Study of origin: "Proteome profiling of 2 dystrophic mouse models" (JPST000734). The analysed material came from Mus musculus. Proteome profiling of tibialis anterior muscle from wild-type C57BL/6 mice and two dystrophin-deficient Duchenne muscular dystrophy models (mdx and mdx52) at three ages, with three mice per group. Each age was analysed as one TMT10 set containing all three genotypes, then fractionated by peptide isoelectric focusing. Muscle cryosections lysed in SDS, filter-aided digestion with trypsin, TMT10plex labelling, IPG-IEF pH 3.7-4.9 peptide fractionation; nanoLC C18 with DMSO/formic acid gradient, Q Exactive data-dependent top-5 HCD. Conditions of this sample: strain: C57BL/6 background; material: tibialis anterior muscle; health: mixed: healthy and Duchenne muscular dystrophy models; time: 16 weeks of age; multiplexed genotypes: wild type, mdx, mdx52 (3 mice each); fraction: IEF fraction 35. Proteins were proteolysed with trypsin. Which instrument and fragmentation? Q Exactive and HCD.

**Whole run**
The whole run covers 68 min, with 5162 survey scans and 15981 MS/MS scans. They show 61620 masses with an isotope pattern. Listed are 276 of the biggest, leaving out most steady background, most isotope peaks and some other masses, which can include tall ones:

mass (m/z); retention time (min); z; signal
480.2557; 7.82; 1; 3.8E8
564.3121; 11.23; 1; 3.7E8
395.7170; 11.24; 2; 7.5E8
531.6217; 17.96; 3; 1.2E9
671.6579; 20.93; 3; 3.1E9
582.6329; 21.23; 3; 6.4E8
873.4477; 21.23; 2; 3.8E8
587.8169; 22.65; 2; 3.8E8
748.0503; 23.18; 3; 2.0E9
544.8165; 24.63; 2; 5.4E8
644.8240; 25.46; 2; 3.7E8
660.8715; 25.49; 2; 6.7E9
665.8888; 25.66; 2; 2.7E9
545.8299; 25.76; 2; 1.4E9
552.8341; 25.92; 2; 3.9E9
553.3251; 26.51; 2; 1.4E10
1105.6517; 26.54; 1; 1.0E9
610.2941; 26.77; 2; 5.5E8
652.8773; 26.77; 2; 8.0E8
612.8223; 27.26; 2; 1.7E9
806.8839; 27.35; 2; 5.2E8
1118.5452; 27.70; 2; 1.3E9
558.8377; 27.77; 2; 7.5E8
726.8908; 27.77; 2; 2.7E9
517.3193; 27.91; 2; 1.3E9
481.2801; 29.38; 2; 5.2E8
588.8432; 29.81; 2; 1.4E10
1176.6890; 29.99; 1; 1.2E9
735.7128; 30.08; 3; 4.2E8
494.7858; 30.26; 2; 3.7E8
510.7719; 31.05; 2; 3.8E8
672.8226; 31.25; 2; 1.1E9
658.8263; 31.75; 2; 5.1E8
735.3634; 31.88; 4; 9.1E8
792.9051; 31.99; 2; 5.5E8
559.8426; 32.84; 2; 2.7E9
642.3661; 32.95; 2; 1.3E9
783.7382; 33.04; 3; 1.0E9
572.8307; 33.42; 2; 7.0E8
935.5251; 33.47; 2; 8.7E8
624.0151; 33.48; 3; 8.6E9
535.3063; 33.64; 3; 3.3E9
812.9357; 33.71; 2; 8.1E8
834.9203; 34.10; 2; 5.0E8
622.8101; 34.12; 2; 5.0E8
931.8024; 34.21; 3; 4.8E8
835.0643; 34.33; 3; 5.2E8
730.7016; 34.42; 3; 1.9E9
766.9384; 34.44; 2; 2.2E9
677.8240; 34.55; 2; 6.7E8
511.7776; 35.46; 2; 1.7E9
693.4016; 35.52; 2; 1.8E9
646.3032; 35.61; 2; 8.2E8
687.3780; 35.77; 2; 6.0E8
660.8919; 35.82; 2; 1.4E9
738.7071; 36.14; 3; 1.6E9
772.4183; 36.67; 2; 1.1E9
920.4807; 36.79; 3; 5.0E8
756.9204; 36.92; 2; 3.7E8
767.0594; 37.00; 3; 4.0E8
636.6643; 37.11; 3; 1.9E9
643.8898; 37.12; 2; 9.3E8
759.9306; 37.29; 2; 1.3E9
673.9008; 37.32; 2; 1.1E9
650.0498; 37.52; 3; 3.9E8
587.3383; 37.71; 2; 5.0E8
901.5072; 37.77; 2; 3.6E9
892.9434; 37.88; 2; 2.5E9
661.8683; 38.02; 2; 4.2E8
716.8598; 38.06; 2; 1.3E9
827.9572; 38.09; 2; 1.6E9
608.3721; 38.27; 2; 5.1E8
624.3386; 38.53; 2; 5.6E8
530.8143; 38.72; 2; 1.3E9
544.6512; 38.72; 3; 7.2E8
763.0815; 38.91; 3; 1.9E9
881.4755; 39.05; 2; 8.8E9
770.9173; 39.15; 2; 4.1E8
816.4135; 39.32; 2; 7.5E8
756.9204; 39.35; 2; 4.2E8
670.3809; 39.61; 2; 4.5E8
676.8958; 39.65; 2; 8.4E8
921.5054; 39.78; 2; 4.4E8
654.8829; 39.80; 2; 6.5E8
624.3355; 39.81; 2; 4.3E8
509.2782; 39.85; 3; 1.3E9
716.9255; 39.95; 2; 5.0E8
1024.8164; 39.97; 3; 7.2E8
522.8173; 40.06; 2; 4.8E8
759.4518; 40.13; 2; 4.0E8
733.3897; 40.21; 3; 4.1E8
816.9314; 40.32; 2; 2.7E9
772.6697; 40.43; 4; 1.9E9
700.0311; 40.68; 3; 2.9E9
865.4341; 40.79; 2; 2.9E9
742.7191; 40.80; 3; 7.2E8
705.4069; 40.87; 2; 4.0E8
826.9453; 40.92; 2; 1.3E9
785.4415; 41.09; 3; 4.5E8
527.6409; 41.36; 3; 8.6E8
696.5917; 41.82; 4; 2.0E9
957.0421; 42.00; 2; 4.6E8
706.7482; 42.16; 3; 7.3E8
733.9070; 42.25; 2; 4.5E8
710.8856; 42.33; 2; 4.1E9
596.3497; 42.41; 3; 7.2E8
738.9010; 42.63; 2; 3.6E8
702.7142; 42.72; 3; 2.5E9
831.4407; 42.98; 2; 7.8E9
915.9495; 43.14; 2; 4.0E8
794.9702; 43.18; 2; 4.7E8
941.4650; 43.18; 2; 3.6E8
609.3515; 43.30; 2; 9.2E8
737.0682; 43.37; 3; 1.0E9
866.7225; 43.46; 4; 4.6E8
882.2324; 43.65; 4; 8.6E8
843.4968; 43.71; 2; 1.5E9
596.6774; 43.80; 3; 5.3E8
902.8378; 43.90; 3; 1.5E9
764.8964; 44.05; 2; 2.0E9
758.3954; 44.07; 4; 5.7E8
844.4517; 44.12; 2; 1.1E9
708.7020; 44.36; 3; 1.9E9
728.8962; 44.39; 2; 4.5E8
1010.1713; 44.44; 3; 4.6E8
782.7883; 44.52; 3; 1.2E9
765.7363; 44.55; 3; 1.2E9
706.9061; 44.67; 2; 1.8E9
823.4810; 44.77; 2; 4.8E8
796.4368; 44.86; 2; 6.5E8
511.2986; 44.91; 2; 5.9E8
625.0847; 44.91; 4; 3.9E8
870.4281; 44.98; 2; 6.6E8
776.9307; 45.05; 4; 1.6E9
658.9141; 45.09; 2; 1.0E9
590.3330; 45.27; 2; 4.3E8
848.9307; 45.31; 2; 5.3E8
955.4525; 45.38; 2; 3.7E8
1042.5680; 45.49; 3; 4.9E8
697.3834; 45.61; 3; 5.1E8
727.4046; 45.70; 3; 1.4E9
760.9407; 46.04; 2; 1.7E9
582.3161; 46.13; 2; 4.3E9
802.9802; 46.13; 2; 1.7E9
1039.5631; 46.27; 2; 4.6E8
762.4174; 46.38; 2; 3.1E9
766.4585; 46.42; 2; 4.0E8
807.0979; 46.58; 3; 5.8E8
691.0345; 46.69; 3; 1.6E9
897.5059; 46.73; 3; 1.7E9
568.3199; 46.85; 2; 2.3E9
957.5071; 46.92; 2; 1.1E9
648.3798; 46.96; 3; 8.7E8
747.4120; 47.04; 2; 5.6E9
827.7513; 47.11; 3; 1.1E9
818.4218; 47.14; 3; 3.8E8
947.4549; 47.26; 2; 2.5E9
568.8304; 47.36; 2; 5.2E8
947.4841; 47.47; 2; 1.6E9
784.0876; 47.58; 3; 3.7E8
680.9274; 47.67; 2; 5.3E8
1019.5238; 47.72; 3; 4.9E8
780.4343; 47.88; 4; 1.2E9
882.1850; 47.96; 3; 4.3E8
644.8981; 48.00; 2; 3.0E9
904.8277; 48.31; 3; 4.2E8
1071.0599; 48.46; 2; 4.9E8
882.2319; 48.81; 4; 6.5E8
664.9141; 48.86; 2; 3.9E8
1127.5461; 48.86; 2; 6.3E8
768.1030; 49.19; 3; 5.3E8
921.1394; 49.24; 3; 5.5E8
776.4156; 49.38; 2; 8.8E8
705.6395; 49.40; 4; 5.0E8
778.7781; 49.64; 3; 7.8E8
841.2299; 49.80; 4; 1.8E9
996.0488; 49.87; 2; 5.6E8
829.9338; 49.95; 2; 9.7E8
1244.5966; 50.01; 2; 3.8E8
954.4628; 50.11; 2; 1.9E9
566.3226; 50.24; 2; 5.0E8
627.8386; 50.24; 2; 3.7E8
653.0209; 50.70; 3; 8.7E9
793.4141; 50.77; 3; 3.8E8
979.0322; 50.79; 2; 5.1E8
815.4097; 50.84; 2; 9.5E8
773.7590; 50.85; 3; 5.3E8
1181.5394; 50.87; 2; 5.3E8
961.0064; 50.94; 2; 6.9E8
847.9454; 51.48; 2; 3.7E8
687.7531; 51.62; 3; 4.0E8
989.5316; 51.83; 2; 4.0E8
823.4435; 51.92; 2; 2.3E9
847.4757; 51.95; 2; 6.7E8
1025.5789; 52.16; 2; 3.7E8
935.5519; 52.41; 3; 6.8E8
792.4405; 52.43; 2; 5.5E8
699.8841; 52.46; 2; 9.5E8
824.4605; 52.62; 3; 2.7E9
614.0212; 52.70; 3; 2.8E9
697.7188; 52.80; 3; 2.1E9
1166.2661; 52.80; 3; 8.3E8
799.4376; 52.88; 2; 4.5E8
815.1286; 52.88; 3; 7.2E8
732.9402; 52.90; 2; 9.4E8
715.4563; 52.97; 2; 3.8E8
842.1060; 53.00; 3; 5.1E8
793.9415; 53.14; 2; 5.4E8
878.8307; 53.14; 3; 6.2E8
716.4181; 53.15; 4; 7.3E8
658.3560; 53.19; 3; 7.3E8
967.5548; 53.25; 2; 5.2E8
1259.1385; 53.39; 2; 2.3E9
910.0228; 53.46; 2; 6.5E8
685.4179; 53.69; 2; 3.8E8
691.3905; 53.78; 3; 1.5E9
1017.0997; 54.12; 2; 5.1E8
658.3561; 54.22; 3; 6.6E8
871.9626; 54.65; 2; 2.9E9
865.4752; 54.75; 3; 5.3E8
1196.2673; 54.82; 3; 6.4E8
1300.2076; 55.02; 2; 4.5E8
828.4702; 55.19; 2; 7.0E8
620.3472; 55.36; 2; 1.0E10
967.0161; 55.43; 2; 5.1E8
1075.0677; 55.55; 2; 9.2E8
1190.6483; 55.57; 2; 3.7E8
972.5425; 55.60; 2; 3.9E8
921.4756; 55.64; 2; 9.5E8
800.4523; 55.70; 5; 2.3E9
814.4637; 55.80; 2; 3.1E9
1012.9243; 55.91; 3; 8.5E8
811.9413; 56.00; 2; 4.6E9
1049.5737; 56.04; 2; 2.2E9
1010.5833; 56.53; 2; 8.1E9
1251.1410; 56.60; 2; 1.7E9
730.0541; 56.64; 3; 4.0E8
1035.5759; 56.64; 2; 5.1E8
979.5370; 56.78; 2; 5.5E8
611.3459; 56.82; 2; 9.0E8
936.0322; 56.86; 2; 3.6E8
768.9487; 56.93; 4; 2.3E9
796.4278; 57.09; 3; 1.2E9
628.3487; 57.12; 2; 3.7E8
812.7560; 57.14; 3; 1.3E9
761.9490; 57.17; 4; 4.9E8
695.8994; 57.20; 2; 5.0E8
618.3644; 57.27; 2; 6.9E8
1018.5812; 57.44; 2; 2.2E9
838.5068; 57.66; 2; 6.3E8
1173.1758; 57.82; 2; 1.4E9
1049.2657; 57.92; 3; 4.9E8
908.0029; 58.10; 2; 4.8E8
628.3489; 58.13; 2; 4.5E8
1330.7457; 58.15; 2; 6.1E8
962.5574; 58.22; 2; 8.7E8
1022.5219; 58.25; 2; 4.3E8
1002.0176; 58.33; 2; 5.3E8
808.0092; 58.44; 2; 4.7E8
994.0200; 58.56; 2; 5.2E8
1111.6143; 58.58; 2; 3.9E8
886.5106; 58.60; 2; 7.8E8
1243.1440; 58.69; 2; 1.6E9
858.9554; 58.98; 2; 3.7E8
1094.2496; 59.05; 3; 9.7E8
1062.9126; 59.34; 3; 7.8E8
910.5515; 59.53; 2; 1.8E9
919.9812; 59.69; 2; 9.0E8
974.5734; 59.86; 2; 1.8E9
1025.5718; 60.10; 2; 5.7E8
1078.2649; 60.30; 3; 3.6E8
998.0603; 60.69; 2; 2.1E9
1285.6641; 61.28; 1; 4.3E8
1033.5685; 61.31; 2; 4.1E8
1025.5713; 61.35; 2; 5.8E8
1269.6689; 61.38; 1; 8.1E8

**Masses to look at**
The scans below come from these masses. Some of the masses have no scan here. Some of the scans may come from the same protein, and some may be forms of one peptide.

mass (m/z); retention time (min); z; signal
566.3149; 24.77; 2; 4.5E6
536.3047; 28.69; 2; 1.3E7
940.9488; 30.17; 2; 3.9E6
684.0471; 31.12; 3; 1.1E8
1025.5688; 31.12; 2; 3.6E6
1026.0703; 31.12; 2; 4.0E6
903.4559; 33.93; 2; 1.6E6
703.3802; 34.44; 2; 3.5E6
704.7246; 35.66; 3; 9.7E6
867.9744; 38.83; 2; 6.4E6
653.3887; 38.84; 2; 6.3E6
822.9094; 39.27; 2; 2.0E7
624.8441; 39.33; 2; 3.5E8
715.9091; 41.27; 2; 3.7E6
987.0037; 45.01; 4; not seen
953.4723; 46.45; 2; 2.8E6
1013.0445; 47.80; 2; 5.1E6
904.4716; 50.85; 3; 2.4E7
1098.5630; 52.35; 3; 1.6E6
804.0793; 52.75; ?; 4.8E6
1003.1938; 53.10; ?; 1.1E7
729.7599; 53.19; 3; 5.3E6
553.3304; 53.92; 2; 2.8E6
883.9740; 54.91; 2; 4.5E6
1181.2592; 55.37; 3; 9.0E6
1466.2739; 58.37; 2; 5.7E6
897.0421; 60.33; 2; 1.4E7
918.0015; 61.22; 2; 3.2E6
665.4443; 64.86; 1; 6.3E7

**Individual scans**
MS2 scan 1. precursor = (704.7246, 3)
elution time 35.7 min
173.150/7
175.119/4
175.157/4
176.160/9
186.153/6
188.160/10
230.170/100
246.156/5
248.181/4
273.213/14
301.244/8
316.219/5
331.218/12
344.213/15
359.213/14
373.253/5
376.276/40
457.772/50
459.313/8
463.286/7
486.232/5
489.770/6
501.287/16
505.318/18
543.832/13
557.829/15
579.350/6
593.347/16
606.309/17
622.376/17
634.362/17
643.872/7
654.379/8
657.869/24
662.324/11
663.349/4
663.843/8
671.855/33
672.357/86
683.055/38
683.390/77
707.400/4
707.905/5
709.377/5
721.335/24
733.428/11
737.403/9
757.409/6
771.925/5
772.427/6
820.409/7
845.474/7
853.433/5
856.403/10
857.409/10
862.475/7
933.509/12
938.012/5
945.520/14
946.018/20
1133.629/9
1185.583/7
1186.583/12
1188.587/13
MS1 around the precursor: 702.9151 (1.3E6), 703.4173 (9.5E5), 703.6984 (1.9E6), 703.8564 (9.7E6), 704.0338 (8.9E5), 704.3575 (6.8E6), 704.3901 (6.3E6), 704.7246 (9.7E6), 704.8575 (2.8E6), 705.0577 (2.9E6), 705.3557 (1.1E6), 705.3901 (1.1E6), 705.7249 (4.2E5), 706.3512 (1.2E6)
Call: [TMT6plex]-EM[Oxidation]K[TMT6plex]DSLAEVEEK[TMT6plex] picked at isotope +1 (prob. 90%)
Protein: Isoform 2 of Leucine-rich repeat flightless-interacting protein 1 (Lrrfip1, Q3UZ39-2) (or a close relative)
Annotated peaks: whole tag 230.170; a1 331.218; b1 359.213; y1 376.276; b4(2+) 489.770; y2 505.318; y3 634.362; precursor-CH4SO(3+) 683.055; precursor-CH4SO(3+) M+1 683.390; y4 733.428; y5 862.475; y6 933.509; y8 1133.629

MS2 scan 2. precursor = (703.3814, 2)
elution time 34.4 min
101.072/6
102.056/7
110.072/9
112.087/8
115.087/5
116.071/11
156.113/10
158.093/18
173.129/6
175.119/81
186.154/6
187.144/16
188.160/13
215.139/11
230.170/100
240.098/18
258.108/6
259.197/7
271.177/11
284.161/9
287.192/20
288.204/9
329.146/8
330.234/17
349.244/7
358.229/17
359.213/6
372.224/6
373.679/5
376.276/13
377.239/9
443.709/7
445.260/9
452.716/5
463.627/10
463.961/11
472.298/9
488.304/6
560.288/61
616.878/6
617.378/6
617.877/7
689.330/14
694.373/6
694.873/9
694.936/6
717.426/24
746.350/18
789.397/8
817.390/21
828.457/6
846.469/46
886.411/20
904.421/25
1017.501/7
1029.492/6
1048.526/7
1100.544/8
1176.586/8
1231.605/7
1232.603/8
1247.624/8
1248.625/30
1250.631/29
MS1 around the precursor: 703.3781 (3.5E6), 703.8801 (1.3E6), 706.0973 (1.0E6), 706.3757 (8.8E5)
Call: [TMT6plex]-GASDEGASLTLR (prob. 99%)
Protein: Obscurin-like protein 1 (Obsl1, D3YYU8)
Annotated peaks: Imm-E 102.056; Imm-R-NH3 112.087; y1-NH3 158.093; y1 175.119; int. LT-CO 187.144; int. LT 215.139; whole tag 230.170; int. EGA-H2O 240.098; int. EGA 258.108; a1 259.197; y2-NH3 271.177; b1 287.192; y2 288.204; a2 330.234; b2 358.229; y7(2+) 359.213; y3-NH3 372.224; b3 445.260; b4 560.288; b5 689.330; precursor-H2O(2+) 694.373; precursor-H2O(2+) M+1 694.873; y7 717.426; b6 746.350; a7 789.397; b7 817.390; y8-H2O 828.457; y8 846.469; b8-H2O 886.411; b8 904.421; b9 1017.501; y10 1048.526; b10-H2O 1100.544

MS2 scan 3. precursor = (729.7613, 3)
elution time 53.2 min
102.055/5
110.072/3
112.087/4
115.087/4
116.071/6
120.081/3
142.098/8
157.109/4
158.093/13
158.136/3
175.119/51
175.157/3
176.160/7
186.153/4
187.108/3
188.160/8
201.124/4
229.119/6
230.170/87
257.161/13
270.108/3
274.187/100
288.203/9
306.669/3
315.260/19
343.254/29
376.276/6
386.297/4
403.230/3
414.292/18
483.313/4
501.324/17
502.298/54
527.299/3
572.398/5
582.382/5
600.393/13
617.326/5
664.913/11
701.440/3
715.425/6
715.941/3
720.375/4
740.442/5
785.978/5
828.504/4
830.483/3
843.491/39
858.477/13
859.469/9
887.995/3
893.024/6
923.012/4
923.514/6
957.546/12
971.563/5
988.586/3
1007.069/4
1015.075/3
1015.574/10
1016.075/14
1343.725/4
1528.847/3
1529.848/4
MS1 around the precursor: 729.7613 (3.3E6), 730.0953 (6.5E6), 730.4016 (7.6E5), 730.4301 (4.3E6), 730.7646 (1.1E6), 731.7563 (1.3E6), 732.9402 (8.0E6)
Call: [TMT6plex]-LASVEELK[TMT6plex]EIDVEVR (prob. 99%)
Protein: Pyruvate dehydrogenase E1 component subunit alpha, somatic form, mitochondrial (Pdha1, P35486)
Annotated peaks: Imm-E 102.055; Imm-R-NH3 112.087; y1-H2O 157.109; y1-NH3 158.093; y1 175.119; int. SV 187.108; int. VE-CO 201.124; int. VE 229.119; whole tag 230.170; y2-NH3 257.161; y2 274.187; a1 315.260; b1 343.254; a2 386.297; y3 403.230; b2 414.292; b3-H2O 483.313; b3 501.324; y4 502.298; a4 572.398; b4-H2O 582.382; b4 600.393; y5 617.326; b8(2+) 664.913; b10(2+) 785.978; a6 830.483; b11(2+) 843.491; b6 858.477; b12(2+) 893.024; y14(2+) 923.012; y14(2+) M+1 923.514; b13(2+) 957.546; b7 971.563

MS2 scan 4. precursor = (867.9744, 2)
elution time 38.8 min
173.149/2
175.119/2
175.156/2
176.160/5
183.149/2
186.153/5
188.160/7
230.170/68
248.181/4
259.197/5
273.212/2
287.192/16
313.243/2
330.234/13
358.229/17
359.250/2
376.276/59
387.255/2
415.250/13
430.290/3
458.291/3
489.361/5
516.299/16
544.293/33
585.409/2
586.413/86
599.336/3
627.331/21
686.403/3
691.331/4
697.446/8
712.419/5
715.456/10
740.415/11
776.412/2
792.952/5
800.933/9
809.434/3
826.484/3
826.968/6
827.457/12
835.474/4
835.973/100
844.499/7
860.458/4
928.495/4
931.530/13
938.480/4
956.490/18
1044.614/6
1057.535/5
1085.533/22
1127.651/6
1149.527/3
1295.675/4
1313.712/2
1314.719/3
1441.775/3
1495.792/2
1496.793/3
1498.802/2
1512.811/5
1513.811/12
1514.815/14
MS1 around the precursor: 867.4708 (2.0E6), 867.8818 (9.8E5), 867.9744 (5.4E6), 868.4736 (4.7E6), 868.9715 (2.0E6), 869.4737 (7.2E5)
Call: [TMT6plex]-GAGEM[Oxidation]LSEEPLK[TMT6plex] (prob. 99%)
Protein: Endoplasmic reticulum aminopeptidase 1 (Erap1, Q9EQH2)
Annotated peaks: whole tag 230.170; a1 259.197; b1 287.192; a2 330.234; b2 358.229; y1-NH3 359.250; y1 376.276; a3 387.255; b3 415.250; y2 489.361; a4 516.299; b4 544.293; y3 586.413; b5-CH4SO 627.331; b5 691.331; y4-H2O 697.446; y4 715.456; b6-CH4SO 740.415; y5-H2O 826.484; precursor-CH4SO(2+) 835.973; y5 844.499; y6 931.530; b8-CH4SO 956.490; y7 1044.614; b9-CH4SO 1085.533; y8-CH4SO 1127.651; b9 1149.527; b11-CH4SO 1295.675; y10-CH4SO 1313.712; y10-CH4SO M+1 1314.719

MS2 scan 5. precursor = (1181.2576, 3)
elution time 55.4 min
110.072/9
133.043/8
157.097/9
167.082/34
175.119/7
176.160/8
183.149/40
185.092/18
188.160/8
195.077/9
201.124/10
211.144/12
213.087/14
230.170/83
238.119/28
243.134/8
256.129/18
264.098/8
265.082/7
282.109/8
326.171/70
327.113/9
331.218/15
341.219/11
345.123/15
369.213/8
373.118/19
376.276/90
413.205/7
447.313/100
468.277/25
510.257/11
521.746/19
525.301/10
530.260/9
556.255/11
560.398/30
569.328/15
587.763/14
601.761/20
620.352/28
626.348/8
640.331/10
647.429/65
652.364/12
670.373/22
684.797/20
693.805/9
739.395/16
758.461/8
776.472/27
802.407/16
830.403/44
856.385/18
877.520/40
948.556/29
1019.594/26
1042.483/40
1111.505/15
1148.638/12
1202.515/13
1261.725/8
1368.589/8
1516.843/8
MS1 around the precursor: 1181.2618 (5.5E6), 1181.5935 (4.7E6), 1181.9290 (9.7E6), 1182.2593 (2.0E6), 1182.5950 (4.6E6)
Call: [TMT6plex]-THTTC[Carbamidomethyl]PDC[Carbamidomethyl]PSPIDLSNPSALEAATESLAK[TMT6plex] (prob. 99%)
Protein: Fetuin-B (Fetub, Q9QXC1)
Annotated peaks: Imm-H 110.072; Imm-C(cam) 133.043; int. PS-CO 157.097; int. PS-H2O 167.082; int. PI-CO 183.149; int. PS 185.092; int. LS 201.124; int. PI 211.144; int. PD 213.087; whole tag 230.170; int. PSA-H2O 238.119; int. LE 243.134; int. PSA 256.129; int. PID 326.171; int. C[Carbamidomethyl]PS-H2O 327.113; b1 331.218; int. C[Carbamidomethyl]PS 345.123; int. PSAL 369.213; int. C[Carbamidomethyl]PD 373.118; y1 376.276; int. SPID 413.205; y2 447.313; b2 468.277; int. PSPID 510.257; b7(2+) 521.746; y3 560.398; b3 569.328; b8(2+) 601.761; int. PIDLSN 640.331; y4 647.429; b4-H2O 652.364; b4 670.373; b10-H2O(2+) 684.797; b10(2+) 693.805; y5-H2O 758.461; y5 776.472; a5 802.407; b5 830.403; b13(2+) 856.385; y6 877.520; y7 948.556; y8 1019.594; b7 1042.483; y9 1148.638; b8 1202.515; y10 1261.725; b10-H2O 1368.589; y13 1516.843

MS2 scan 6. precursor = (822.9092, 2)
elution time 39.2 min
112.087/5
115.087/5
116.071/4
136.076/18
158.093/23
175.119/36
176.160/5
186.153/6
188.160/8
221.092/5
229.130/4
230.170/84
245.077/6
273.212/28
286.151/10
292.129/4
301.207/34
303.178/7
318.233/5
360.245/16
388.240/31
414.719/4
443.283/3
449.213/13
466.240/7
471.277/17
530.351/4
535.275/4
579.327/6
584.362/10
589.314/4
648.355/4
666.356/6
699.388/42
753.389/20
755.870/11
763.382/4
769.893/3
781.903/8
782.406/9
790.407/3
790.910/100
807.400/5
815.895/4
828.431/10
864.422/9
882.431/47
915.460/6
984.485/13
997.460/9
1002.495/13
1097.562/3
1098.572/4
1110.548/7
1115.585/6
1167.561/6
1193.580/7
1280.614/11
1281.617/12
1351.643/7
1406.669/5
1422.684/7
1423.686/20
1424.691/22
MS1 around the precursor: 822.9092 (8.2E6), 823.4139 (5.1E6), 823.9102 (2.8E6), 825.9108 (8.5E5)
Call: [TMT6plex]-ASM[Oxidation]LDESSLYGAR (prob. 99%)
Protein: Isoform 2 of Leucine-rich repeat flightless-interacting protein 1 (Lrrfip1, Q3UZ39-2) (or a close relative)
Annotated peaks: Imm-R-NH3 112.087; Imm-Y 136.076; y1-NH3 158.093; y1 175.119; y2-NH3 229.130; whole tag 230.170; a1 273.212; y3-NH3 286.151; int. YGA 292.129; b1 301.207; y3 303.178; a2 360.245; b2 388.240; y4-NH3 449.213; y4 466.240; b3-CH4SO 471.277; b3 535.275; y5 579.327; b4-CH4SO 584.362; b4 648.355; y6 666.356; b5-CH4SO 699.388; y7 753.389; b5 763.382; precursor-CH4SO(2+) 790.910; b6-CH4SO 828.431; y8-H2O 864.422; y8 882.431; b7-CH4SO 915.460; y9 997.460; b8-CH4SO 1002.495; y10 1110.548; b9-CH4SO 1115.585; y11-CH4SO 1193.580; y12-CH4SO 1280.614; y12-CH4SO M+1 1281.617

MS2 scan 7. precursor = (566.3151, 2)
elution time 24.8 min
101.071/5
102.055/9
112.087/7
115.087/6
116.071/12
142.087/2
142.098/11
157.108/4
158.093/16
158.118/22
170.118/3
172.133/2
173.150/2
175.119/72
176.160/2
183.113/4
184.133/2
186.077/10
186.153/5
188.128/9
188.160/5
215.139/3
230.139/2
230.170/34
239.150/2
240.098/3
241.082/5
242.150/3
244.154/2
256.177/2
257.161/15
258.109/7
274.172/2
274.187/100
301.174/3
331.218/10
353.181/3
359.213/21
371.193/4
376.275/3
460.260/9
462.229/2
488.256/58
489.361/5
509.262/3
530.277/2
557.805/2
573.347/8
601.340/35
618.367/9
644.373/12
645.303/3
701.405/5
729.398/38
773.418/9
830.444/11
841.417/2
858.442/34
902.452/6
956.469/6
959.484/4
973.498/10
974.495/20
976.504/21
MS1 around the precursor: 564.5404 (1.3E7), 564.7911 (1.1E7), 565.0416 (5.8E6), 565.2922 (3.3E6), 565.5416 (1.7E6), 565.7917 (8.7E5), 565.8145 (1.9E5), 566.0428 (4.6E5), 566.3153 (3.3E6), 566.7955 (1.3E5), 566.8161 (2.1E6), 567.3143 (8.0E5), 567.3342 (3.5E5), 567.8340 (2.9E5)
Call: [TMT6plex]-EEIQEVR (prob. 85%); alternatively [TMT6plex]-EELQEVR (prob. 15%)
Mass alone cannot separate the I and L versions.
Protein: Pyruvate dehydrogenase E1 component subunit alpha, somatic form, mitochondrial (Pdha1, P35486) (or a close relative)
Annotated peaks (top candidate): Imm-Q 101.071; Imm-E 102.055; Imm-R-NH3 112.087; y1-H2O 157.108; y1-NH3 158.093; y1 175.119; whole tag 230.170; int. QE-H2O 240.098; int. IQ 242.150; y2-H2O 256.177; y2-NH3 257.161; int. QE 258.109; y2 274.187; a1 331.218; int. EIQ-H2O 353.181; b1 359.213; int. EIQ 371.193; a2 460.260; b2 488.256; precursor-NH3(2+) 557.805; a3 573.347; b3 601.340; y5 644.373; a4 701.405; b4 729.398; y6 773.418; a5 830.444; b5-NH3 841.417; b5 858.442

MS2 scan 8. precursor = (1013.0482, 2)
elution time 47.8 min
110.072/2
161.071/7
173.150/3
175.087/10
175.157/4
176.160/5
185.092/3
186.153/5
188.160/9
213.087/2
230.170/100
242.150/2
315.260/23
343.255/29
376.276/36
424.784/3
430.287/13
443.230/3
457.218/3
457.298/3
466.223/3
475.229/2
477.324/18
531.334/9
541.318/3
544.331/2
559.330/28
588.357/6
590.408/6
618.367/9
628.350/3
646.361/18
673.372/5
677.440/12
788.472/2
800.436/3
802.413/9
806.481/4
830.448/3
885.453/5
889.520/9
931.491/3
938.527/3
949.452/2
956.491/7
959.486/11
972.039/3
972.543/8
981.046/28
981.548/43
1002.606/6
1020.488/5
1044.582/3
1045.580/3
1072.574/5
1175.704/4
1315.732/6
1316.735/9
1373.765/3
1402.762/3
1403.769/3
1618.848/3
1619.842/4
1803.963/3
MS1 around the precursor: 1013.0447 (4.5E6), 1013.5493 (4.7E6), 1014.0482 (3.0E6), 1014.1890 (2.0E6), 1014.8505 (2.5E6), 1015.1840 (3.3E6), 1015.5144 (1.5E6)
Call: [TMT6plex]-ISESPSEIM[Oxidation]ESLTK[TMT6plex] (prob. 99%)
Protein: E3 ubiquitin-protein ligase HUWE1 (Huwe1, Q7TMY8)
Annotated peaks: whole tag 230.170; a1 315.260; b1 343.255; y1 376.276; b2 430.287; y2 477.324; a3 531.334; b3-H2O 541.318; b3 559.330; y3 590.408; a4 618.367; b4-H2O 628.350; b4 646.361; y4 677.440; y5-H2O 788.472; y5 806.481; b6 830.448; y6-CH4SO 889.520; a7 931.491; b7 959.486; precursor-CH4SO(2+) 981.046; precursor-CH4SO(2+) M+1 981.548; y7-CH4SO 1002.606; a8 1044.582; a8 M+1 1045.580; b8 1072.574; y10-CH4SO 1315.732; y10-CH4SO M+1 1316.735; y11-CH4SO 1402.762; y11-CH4SO M+1 1403.769; y13-CH4SO 1618.848; y13-CH4SO M+1 1619.842

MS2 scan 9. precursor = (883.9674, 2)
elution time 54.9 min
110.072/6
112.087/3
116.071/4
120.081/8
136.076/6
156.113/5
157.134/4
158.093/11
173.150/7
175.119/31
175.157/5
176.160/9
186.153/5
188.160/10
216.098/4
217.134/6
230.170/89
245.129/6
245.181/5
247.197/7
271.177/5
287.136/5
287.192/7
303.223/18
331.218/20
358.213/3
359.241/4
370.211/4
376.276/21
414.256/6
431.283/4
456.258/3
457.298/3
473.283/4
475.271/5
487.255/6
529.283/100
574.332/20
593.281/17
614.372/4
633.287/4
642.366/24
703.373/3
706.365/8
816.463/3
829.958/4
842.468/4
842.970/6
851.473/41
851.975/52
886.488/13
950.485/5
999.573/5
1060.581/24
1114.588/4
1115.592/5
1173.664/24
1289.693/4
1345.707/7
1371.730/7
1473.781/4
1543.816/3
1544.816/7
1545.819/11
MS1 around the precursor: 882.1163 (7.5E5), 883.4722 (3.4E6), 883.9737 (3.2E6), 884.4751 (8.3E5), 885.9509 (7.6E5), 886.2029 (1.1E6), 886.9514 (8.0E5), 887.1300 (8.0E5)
Call: [TMT6plex]-TM[Oxidation]DLPFLETNALR picked at isotope +1 (prob. 90%)
Protein: 1-phosphatidylinositol 4,5-bisphosphate phosphodiesterase gamma-1 (Plcg1, Q62077)
Annotated peaks: Imm-R-NH3 112.087; Imm-F 120.081; y1-NH3 158.093; y1 175.119; whole tag 230.170; y2-NH3 271.177; int. TNA 287.136; a1 303.223; b1 331.218; int. LPF 358.213; y3 359.241; b2-CH4SO 414.256; y4-NH3 456.258; y4 473.283; int. PFLE 487.255; b3-CH4SO 529.283; y5 574.332; b3 593.281; b4-CH4SO 642.366; y6 703.373; b4 706.365; y7 816.463; precursor-CH4SO(2+) 851.473; precursor-CH4SO(2+) M+1 851.975; b6-CH4SO 886.488; b6 950.485; b7-CH4SO 999.573; y9 1060.581; y10 1173.664; y12-CH4SO 1371.730

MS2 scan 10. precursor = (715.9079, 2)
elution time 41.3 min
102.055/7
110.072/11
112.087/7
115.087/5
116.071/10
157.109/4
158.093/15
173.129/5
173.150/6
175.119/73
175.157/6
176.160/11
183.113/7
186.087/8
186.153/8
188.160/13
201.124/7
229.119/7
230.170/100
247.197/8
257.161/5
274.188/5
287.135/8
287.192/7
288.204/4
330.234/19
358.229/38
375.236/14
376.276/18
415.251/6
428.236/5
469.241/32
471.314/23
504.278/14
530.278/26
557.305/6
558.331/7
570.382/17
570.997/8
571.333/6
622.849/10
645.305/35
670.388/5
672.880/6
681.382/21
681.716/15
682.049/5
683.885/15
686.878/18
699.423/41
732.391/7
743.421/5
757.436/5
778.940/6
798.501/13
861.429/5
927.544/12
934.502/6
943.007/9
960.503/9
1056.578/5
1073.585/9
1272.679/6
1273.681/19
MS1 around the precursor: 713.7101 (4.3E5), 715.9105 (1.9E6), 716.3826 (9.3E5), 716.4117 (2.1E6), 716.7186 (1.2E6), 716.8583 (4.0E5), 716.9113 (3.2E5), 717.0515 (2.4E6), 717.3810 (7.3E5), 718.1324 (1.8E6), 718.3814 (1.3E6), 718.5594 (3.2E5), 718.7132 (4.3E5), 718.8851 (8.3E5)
Call: [TMT6plex]-QLVEVEETVR (prob. 99%)
Protein: Tripartite motif-containing protein 72 (Trim72, Q1XH17)
Annotated peaks: Imm-E 102.055; Imm-R-NH3 112.087; y1-H2O 157.109; y1-NH3 158.093; y1 175.119; whole tag 230.170; y2-NH3 257.161; y2 274.188; a1 330.234; b1 358.229; y3 375.236; b2 471.314; y4 504.278; b3 570.382; b4 699.423; y6 732.391; y7 861.429; b6 927.544; y8 960.503; b7 1056.578; y9 1073.585

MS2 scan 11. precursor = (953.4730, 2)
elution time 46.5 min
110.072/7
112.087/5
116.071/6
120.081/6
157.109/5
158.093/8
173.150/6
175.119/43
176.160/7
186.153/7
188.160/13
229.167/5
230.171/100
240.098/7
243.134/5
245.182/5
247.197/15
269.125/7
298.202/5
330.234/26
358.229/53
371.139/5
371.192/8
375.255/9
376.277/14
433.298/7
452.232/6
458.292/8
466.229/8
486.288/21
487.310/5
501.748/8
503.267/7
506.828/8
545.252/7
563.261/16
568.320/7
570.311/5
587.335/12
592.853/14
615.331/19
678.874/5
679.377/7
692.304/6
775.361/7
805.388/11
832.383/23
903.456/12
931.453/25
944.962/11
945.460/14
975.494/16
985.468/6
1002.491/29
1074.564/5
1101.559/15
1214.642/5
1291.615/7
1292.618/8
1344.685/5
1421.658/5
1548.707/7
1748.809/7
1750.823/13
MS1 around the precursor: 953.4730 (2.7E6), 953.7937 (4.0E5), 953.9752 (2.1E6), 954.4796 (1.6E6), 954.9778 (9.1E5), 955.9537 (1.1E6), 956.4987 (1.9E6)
Call: [TMT6plex]-QQEC[Carbamidomethyl]GVAVLEQMER (prob. 99%)
Protein: Evolutionarily conserved signaling intermediate in Toll pathway, mitochondrial (Ecsit, Q9QZH6)
Annotated peaks: Imm-R-NH3 112.087; y1-H2O 157.109; y1-NH3 158.093; y1 175.119; whole tag 230.171; int. LE 243.134; a1 330.234; b1 358.229; int. LEQ 371.192; a2 458.292; b2 486.288; y4-H2O 545.252; y4 563.261; a3 587.335; b3 615.331; y5 692.304; b4 775.361; y6 805.388; b5 832.383; a6 903.456; b6 931.453; precursor-NH3(2+) 944.962; precursor-NH3(2+) M+1 945.460; y8 975.494; b7-NH3 985.468; b7 1002.491; y9 1074.564; b8 1101.559; b9 1214.642; y11 1291.615; y11 M+1 1292.618; y13 1548.707

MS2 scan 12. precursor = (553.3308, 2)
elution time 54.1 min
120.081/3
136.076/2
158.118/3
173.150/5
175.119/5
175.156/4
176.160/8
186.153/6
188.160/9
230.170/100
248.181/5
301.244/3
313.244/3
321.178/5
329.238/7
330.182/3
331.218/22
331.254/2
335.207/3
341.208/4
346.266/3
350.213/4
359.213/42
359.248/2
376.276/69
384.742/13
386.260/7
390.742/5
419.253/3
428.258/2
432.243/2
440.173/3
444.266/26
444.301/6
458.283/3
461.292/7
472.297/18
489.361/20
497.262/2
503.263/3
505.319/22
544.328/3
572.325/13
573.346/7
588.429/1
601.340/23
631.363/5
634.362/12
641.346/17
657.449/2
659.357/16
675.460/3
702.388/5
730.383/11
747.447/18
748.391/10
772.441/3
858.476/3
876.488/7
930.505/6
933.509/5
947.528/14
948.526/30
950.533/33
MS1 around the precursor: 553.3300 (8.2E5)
Call: no peptide assigned

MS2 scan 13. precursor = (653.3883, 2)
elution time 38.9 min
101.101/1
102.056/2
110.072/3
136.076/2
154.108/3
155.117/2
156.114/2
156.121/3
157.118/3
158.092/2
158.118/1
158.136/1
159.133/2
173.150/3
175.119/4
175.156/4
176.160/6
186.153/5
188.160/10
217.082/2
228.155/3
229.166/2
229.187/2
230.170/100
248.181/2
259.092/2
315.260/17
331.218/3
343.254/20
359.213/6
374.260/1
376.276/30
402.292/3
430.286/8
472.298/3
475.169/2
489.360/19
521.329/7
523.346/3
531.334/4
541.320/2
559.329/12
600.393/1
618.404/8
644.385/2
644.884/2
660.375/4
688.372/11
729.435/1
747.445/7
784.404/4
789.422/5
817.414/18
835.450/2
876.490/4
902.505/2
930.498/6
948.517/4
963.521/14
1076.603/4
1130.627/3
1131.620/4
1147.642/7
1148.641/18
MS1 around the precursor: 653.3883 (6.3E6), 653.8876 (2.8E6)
Call: [TMT6plex]-LSEEELK[TMT6plex] (prob. 50%); alternatively [TMT6plex]-ISEEEIK[TMT6plex] (prob. 50%)
Mass alone cannot separate the I and L versions.
Protein: X-ray repair cross-complementing protein 6 (Xrcc6, P23475) (or a close relative)
Annotated peaks (top candidate): Imm-E 102.056; int. SE 217.082; whole tag 230.170; int. EE 259.092; a1 315.260; b1 343.254; y1 376.276; a2 402.292; b2 430.286; int. SEEE 475.169; y2 489.360; a3 531.334; b3-H2O 541.320; b3 559.329; y3-H2O 600.393; y3 618.404; precursor-H2O(2+) 644.385; precursor-H2O(2+) M+1 644.884; a4 660.375; b4 688.372; y4-H2O 729.435; y4 747.445; a5 789.422; b5 817.414; y5 876.490; a6 902.505; b6 930.498; y6 963.521

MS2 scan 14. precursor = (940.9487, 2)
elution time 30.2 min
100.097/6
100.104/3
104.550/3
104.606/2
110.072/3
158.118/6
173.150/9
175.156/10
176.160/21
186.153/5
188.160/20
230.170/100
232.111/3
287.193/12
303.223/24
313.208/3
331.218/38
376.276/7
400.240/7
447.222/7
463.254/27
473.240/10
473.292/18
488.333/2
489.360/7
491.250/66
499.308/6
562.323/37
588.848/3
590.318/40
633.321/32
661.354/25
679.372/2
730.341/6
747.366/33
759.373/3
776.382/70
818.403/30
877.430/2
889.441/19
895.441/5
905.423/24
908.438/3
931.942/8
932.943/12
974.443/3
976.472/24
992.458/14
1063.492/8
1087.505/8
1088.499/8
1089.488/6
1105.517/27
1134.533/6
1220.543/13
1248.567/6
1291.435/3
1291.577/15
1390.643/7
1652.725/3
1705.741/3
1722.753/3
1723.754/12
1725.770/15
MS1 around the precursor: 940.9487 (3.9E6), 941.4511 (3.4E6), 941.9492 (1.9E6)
Call: [TMT6plex]-TC[Carbamidomethyl]VADESAANC[Carbamidomethyl]D[Dehydrated]K[TMT6plex] (prob. 90%)
Protein: Albumin (Alb, P07724)
Annotated peaks: whole tag 230.170; a1 303.223; b1 331.218; y1 376.276; a2 463.254; b2-H2O 473.240; y2 473.292; b2 491.250; a3 562.323; b3 590.318; y3 633.321; b4 661.354; y4-NH3 730.341; y4 747.366; b5 776.382; y5 818.403; a6 877.430; y6 889.441; b6 905.423; precursor-H2O(2+) 931.942; b7-H2O 974.443; y7 976.472; b7 992.458; b8 1063.492; y8-H2O 1087.505; y8-H2O M+1 1088.499; y8 1105.517; b9 1134.533; y9 1220.543; b10 1248.567; y10 1291.577; y11 1390.643

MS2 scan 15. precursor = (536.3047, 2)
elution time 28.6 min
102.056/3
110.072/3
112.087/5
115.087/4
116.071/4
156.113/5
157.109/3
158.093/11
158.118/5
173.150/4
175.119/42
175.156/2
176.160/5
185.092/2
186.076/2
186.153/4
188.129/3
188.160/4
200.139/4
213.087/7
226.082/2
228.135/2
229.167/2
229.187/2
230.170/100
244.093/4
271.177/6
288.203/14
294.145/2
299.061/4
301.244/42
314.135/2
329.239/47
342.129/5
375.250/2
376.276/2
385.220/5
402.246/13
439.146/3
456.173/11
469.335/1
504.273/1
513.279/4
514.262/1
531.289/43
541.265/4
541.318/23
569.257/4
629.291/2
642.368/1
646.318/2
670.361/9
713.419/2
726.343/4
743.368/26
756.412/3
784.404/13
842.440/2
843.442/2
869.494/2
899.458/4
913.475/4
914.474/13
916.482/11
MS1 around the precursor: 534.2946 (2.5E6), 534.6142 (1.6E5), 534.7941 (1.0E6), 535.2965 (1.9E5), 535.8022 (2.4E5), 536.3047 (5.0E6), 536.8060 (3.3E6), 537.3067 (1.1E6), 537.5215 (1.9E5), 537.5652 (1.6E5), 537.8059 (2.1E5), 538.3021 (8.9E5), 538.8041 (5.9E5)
Call: [TMT6plex]-VPN[Deamidated]ENIR (prob. 99%)
Protein: Histone-lysine N-methyltransferase Smyd1 (Smyd1, P97443)
Annotated peaks: Imm-E 102.056; Imm-R-NH3 112.087; y1-H2O 157.109; y1-NH3 158.093; y1 175.119; int. PN[Deamidated]-CO 185.092; int. NI-CO 200.139; int. PN[Deamidated] 213.087; int. EN-H2O 226.082; int. NI 228.135; whole tag 230.170; int. EN 244.093; y2-NH3 271.177; y2 288.203; a1 301.244; b1 329.239; int. PN[Deamidated]E 342.129; y3-NH3 385.220; y3 402.246; int. PN[Deamidated]EN 456.173; y4-H2O 513.279; y4-NH3 514.262; y4 531.289; b3 541.318; int. PN[Deamidated]ENI 569.257; y5-NH3 629.291; a4 642.368; y5 646.318; b4 670.361; y6-NH3 726.343; y6 743.368; a5 756.412; b5 784.404

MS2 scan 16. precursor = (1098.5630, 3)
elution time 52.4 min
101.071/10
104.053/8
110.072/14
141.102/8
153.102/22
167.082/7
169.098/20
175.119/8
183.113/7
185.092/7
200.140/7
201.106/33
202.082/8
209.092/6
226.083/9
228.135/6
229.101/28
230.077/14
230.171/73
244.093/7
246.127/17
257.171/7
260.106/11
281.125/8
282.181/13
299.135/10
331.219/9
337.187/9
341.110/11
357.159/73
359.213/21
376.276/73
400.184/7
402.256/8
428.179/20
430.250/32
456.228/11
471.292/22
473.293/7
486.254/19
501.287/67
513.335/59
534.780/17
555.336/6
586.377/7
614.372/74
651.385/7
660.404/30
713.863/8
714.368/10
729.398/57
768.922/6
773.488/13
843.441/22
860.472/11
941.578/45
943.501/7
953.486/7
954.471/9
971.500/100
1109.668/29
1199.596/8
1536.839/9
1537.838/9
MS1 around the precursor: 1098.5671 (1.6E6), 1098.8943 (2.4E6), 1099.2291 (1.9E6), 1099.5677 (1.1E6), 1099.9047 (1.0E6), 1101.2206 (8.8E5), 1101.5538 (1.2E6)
Call: [TMT6plex]-EAALN[Deamidated]NQPMQVMAEPSNEPAPALFHK[TMT6plex] (prob. 98%)
Protein: Histone-lysine N-methyltransferase Smyd1 (Smyd1, P97443)
Annotated peaks: Imm-Q 101.071; Imm-M 104.053; Imm-H 110.072; int. PA-CO 141.102; int. PS-H2O 167.082; int. PA 169.098; int. PS 185.092; int. QV-CO 200.140; int. PM-CO 201.106; int. SN 202.082; int. NE-H2O 226.083; int. QV 228.135; int. PM 229.101; int. N[Deamidated]N 230.077; whole tag 230.171; int. NE 244.093; y2(2+) 257.171; int. MQ 260.106; int. PSN-H2O 281.125; int. PAL 282.181; int. PSN 299.135; a1 331.219; int. PAPA 337.187; int. QPM 357.159; b1 359.213; y1 376.276; a2 402.256; int. EPSN 428.179; b2 430.250; int. PMQV 456.228; y6(2+) 471.292; a3 473.293; b3 501.287; y2 513.335; y8(2+) 555.336; a4 586.377; b4 614.372; y3 660.404; b5 729.398; y12(2+) 768.922; y4 773.488; b6 843.441; y6 941.578; a7 943.501; b7-H2O 953.486; b7-NH3 954.471; b7 971.500; y8 1109.668; b9 1199.596; y12 1536.839; y12 M+1 1537.838

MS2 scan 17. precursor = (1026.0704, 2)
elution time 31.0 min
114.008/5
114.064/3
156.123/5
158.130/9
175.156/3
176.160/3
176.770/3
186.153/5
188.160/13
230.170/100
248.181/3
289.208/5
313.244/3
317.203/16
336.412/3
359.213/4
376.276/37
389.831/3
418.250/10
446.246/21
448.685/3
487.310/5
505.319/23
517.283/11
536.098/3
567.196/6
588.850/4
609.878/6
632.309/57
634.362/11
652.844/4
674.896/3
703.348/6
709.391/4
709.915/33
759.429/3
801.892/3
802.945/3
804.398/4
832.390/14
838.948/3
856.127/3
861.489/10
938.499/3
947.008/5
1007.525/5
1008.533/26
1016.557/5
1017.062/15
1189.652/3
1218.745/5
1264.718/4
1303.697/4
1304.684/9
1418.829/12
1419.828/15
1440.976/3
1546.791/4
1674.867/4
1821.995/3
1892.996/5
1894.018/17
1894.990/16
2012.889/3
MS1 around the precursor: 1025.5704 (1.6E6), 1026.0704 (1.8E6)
Call: [TMT6plex]-SEADAEK[TMT6plex]NLEEK[TMT6plex] picked at isotope +1 (prob. 99%)
Protein: Nucleolin (Ncl, P09405)
Annotated peaks: whole tag 230.170; a1 289.208; b1 317.203; y1 376.276; a2 418.250; b2 446.246; y2-H2O 487.310; y2 505.319; b3 517.283; y6(2+) 609.878; b4 632.309; y3 634.362; b5 703.348; y8(2+) 709.915; y10(2+) 802.945; a6 804.398; b6 832.390; y5 861.489; precursor-H2O(2+) 1016.557; precursor-NH3(2+) 1017.062; b7 1189.652; y6 1218.745; b8 1303.697; y8 1418.829; y8 M+1 1419.828; b11 1674.867

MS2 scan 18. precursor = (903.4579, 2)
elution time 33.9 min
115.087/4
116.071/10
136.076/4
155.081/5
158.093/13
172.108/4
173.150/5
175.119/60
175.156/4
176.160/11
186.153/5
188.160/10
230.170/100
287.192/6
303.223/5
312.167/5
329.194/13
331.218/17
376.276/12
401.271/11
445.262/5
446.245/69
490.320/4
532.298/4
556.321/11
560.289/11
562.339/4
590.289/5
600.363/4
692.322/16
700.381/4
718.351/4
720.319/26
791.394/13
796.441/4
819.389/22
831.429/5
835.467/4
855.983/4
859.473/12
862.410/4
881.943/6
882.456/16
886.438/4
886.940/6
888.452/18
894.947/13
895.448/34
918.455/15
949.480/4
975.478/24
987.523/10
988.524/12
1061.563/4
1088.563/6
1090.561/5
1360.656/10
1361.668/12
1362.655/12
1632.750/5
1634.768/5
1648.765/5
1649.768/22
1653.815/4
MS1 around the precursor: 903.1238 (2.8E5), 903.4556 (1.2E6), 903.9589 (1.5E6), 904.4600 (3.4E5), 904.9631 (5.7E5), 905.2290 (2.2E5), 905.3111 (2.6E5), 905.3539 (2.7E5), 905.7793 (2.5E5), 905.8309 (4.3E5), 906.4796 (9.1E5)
Call: [TMT6plex]-TDNC[Carbamidomethyl]VVGIQANTER (prob. 99%)
Protein: Fumarate hydratase, mitochondrial (Fh, P97807)
Annotated peaks: y1-NH3 158.093; y1 175.119; whole tag 230.170; a1 303.223; b1 331.218; b2 446.245; a3 532.298; b3 560.289; y5 590.289; a4 692.322; y6 718.351; b4 720.319; a5 791.394; b5 819.389; y7 831.429; y8 888.452; precursor-NH3(2+) 894.947; b6 918.455; b7 975.478; y9 987.523; b8 1088.563; y12 1360.656; y12 M+1 1361.668

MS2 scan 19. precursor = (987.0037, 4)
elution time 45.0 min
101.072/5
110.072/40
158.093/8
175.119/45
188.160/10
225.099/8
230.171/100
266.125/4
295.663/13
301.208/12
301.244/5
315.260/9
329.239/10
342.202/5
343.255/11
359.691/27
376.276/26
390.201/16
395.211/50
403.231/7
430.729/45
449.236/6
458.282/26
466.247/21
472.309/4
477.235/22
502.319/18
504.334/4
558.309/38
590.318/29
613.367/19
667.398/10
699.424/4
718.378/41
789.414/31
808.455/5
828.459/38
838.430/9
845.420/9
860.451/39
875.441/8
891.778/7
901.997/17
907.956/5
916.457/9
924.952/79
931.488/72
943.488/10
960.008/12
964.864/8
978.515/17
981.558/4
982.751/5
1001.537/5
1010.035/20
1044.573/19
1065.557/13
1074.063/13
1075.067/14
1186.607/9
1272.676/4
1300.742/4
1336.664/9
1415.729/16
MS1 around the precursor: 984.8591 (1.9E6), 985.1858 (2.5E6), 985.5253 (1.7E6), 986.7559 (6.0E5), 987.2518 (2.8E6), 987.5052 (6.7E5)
Call: [TMT6plex]-C[Carbamidomethyl]SLQAAAILDANDSHQTDTSSQVK[TMT6plex]DNTPLVER picked at isotope +2 (prob. 85%); alternatively [TMT6plex]-C[Carbamidomethyl]SLQAAAILDAN[Deamidated]DSHQTDTSSQVK[TMT6plex]DNTPLVER picked at isotope +1 (prob. 15%)
Deamidation and a 13C precursor both add about 1 Da.
Protein: Signal recognition particle subunit SRP68 (Srp68, Q8BMA6)
Annotated peaks (top candidate): Imm-Q 101.072; Imm-H 110.072; y1-NH3 158.093; y1 175.119; int. SH 225.099; whole tag 230.171; int. HQ 266.125; int. ILD 342.202; b1 390.201; y3 403.231; a2 449.236; b2 477.235; b3 590.318; y5 613.367; b4 718.378; b5 789.414; y7 828.459; b6 860.451; y14(2+) 901.997; b7 931.488; y8 943.488; y16(2+) 1010.035; b8 1044.573; y17-NH3(2+) 1065.557; y17(2+) 1074.063; b10 1272.676; y9 1300.742

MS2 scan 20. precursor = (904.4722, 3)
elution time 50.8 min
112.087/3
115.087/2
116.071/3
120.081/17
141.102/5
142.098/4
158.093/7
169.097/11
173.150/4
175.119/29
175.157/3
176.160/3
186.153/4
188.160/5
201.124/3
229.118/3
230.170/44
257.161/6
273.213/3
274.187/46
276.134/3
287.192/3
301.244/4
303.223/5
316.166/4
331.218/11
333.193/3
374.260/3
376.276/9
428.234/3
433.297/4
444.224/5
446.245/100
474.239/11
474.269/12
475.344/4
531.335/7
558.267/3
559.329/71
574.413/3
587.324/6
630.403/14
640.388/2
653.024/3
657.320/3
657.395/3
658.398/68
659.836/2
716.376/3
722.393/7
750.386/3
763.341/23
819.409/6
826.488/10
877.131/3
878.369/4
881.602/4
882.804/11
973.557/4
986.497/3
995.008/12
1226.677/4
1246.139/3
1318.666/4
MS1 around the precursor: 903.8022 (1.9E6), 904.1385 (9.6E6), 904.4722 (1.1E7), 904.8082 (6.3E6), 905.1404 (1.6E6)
Call: [TMT6plex]-TDLVPAFQNLM[Oxidation]K[TMT6plex]DC[Carbamidomethyl]EAEVR picked at isotope +1 (prob. 98%)
Protein: Serine/threonine-protein phosphatase 2A 65 kDa regulatory subunit A alpha isoform (Ppp2r1a, Q76MZ3)
Annotated peaks: Imm-R-NH3 112.087; Imm-F 120.081; int. PA-CO 141.102; y1-NH3 158.093; int. PA 169.097; y1 175.119; int. DL-CO 201.124; int. DL 229.118; whole tag 230.170; y2-NH3 257.161; y2 274.187; int. FQ 276.134; a1 303.223; int. PAF 316.166; b1 331.218; b2-H2O 428.234; int. PAFQ 444.224; b2 446.245; y4 474.269; a3 531.335; int. PAFQN 558.267; b3 559.329; a4 630.403; b4-H2O 640.388; b4 658.398; y6 763.341; b6 826.488; y7 878.369; precursor-CH4SO(3+) 882.804; b7 973.557; y9-CH4SO 1318.666

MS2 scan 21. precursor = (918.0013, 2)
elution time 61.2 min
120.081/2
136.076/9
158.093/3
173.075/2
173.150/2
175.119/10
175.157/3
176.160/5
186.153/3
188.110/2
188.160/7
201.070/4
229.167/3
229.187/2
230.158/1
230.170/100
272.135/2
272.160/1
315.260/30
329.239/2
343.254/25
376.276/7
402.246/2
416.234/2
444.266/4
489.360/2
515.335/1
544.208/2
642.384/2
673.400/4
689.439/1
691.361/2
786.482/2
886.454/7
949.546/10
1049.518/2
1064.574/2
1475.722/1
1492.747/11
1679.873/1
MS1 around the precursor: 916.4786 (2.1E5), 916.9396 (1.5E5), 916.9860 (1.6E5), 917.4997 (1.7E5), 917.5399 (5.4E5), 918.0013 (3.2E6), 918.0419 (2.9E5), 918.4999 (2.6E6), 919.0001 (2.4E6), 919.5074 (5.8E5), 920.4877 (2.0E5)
Call: [TMT6plex]-LPCVEDYLSAILNR (prob. 99%)
Protein: Albumin (Alb, P07724)
Annotated peaks: Imm-Y 136.076; y1-NH3 158.093; int. PC-CO 173.075; y1 175.119; int. PC 201.070; whole tag 230.170; y2-NH3 272.135; int. LSA 272.160; a1 315.260; b1 343.254; y3 402.246; y4 515.335; int. PCVED 544.208; b4 642.384; y6 673.400; y7 786.482; b6 886.454; y8 949.546; b7 1049.518; y9 1064.574; y13-NH3 1475.722; y13 1492.747

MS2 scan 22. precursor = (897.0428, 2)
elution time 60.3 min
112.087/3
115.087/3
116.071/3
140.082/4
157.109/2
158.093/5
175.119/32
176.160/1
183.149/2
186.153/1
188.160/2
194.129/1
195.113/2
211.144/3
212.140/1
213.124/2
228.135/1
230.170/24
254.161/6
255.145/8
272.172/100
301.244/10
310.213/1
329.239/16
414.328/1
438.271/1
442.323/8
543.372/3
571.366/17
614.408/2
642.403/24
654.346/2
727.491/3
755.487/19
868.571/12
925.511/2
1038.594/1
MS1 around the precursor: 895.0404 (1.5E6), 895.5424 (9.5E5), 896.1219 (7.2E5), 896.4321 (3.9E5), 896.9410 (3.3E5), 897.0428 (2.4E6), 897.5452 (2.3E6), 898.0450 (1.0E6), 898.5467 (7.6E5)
Call: [TMT6plex]-VLEAILPLVQTDPR (prob. 99%)
Protein: CRK SH3-binding GNRP (Rapgef1, Q3UHC1)
Annotated peaks: Imm-R-NH3 112.087; y1-H2O 157.109; y1-NH3 158.093; y1 175.119; int. LP-CO 183.149; int. LP 211.144; int. VQ 228.135; whole tag 230.170; y2-H2O 254.161; y2-NH3 255.145; y2 272.172; a1 301.244; int. PLV 310.213; b1 329.239; a2 414.328; int. PLVQ 438.271; b2 442.323; a3 543.372; b3 571.366; a4 614.408; b4 642.403; int. PLVQTD 654.346; a5 727.491; b5 755.487; b6 868.571; y8 925.511; y9 1038.594

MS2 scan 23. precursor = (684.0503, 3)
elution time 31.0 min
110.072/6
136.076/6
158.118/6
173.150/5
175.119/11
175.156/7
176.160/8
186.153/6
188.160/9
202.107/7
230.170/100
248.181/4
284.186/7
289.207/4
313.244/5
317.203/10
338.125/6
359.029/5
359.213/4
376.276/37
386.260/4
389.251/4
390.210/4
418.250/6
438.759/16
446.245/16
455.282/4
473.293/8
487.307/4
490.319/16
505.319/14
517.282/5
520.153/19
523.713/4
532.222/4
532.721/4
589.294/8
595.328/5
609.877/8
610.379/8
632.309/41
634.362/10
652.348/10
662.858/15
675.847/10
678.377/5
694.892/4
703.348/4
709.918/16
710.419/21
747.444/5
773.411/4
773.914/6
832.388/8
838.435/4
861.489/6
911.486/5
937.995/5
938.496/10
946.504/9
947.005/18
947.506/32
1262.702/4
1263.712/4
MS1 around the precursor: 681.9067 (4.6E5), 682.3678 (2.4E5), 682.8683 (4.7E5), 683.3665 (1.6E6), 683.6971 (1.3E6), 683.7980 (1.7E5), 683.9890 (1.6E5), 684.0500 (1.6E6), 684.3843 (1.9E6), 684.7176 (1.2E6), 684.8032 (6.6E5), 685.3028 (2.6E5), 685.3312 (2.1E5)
Call: [TMT6plex]-SEADAEK[TMT6plex]NLEEK[TMT6plex] (prob. 99%)
Protein: Nucleolin (Ncl, P09405)
Annotated peaks: whole tag 230.170; a1 289.207; b1 317.203; y1 376.276; a2 418.250; b2 446.245; y2-H2O 487.307; y2 505.319; b3 517.282; b7(2+) 595.328; y6(2+) 609.877; y6(2+) M+1 610.379; b4 632.309; y3 634.362; b8(2+) 652.348; precursor-NH3(3+) 678.377; b5 703.348; y8(2+) 709.918; y8(2+) M+1 710.419; y4 747.444; b10(2+) 773.411; b10(2+) M+1 773.914; b6 832.388; y5 861.489

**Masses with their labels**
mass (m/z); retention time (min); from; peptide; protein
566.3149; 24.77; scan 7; [TMT6plex]-EEIQEVR; Pdha1 (or a close relative)
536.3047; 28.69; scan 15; [TMT6plex]-VPN[Deamidated]ENIR; Smyd1
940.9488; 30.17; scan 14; [TMT6plex]-TC[Carbamidomethyl]VADESAANC[Carbamidomethyl]D[Dehydrated]K[TMT6plex]; Alb
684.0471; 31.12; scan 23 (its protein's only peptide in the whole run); [TMT6plex]-SEADAEK[TMT6plex]NLEEK[TMT6plex]; Ncl (rests on one peptide)
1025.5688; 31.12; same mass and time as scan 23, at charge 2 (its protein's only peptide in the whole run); [TMT6plex]-SEADAEK[TMT6plex]NLEEK[TMT6plex]; Ncl (rests on one peptide)
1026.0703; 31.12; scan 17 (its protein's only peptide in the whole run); [TMT6plex]-SEADAEK[TMT6plex]NLEEK[TMT6plex] picked at isotope +1; Ncl (rests on one peptide)
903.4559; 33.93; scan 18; [TMT6plex]-TDNC[Carbamidomethyl]VVGIQANTER; Fh
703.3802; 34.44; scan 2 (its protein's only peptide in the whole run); [TMT6plex]-GASDEGASLTLR; Obsl1 (rests on one peptide)
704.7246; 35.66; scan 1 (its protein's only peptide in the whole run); [TMT6plex]-EM[Oxidation]K[TMT6plex]DSLAEVEEK[TMT6plex] picked at isotope +1; Lrrfip1 (or a close relative) (rests on one peptide)
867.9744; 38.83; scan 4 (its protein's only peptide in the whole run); [TMT6plex]-GAGEM[Oxidation]LSEEPLK[TMT6plex]; Erap1 (rests on one peptide)
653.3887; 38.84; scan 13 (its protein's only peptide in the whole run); [TMT6plex]-LSEEELK[TMT6plex] (I or L uncertain); Xrcc6 (or a close relative) (rests on one peptide)
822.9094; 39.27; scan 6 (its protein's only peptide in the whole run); [TMT6plex]-ASM[Oxidation]LDESSLYGAR; Lrrfip1 (or a close relative) (rests on one peptide)
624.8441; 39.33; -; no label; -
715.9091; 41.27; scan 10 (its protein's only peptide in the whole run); [TMT6plex]-QLVEVEETVR; Trim72 (rests on one peptide)
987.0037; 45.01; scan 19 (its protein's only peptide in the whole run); [TMT6plex]-C[Carbamidomethyl]SLQAAAILDANDSHQTDTSSQVK[TMT6plex]DNTPLVER picked at isotope +2; Srp68 (rests on one peptide)
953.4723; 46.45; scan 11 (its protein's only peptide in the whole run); [TMT6plex]-QQEC[Carbamidomethyl]GVAVLEQMER; Ecsit (rests on one peptide)
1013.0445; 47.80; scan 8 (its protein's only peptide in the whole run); [TMT6plex]-ISESPSEIM[Oxidation]ESLTK[TMT6plex]; Huwe1 (rests on one peptide)
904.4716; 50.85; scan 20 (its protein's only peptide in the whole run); [TMT6plex]-TDLVPAFQNLM[Oxidation]K[TMT6plex]DC[Carbamidomethyl]EAEVR picked at isotope +1; Ppp2r1a (rests on one peptide)
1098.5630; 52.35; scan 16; [TMT6plex]-EAALN[Deamidated]NQPMQVMAEPSNEPAPALFHK[TMT6plex]; Smyd1
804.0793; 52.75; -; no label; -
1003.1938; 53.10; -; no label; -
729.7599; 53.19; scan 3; [TMT6plex]-LASVEELK[TMT6plex]EIDVEVR; Pdha1
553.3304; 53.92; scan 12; no label; -
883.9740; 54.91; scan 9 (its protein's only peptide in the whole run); [TMT6plex]-TM[Oxidation]DLPFLETNALR picked at isotope +1; Plcg1 (rests on one peptide)
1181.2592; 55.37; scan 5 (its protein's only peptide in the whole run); [TMT6plex]-THTTC[Carbamidomethyl]PDC[Carbamidomethyl]PSPIDLSNPSALEAATESLAK[TMT6plex]; Fetub (rests on one peptide)
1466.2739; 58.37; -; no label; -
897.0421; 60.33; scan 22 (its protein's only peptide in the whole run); [TMT6plex]-VLEAILPLVQTDPR; Rapgef1 (rests on one peptide)
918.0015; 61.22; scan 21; [TMT6plex]-LPCVEDYLSAILNR; Alb
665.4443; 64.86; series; probably an ethoxylated polymer, one of a series with steps of C2H4O; -

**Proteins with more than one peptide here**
- Scans 1 and 6: 2 peptides of Isoform 2 of Leucine-rich repeat flightless-interacting protein 1 (Lrrfip1, Q3UZ39-2). These scans cover residues 152-164 and 275-286 of its 628 residues. Each could also come from a close relative.
- Scans 3 and 7: 2 peptides of Pyruvate dehydrogenase E1 component subunit alpha, somatic form, mitochondrial (Pdha1, P35486). These scans cover residues 305-311 and 329-343 of its 390 residues. 1 of the peptides could also come from a close relative.
- Scans 14 and 21: 2 peptides of Albumin (Alb, P07724). These scans cover residues 76-88 and 470-483 of its 608 residues.
- Scans 15 and 16: 2 peptides of Histone-lysine N-methyltransferase Smyd1 (Smyd1, P97443). These scans cover residues 99-105 and 463-488 of its 490 residues.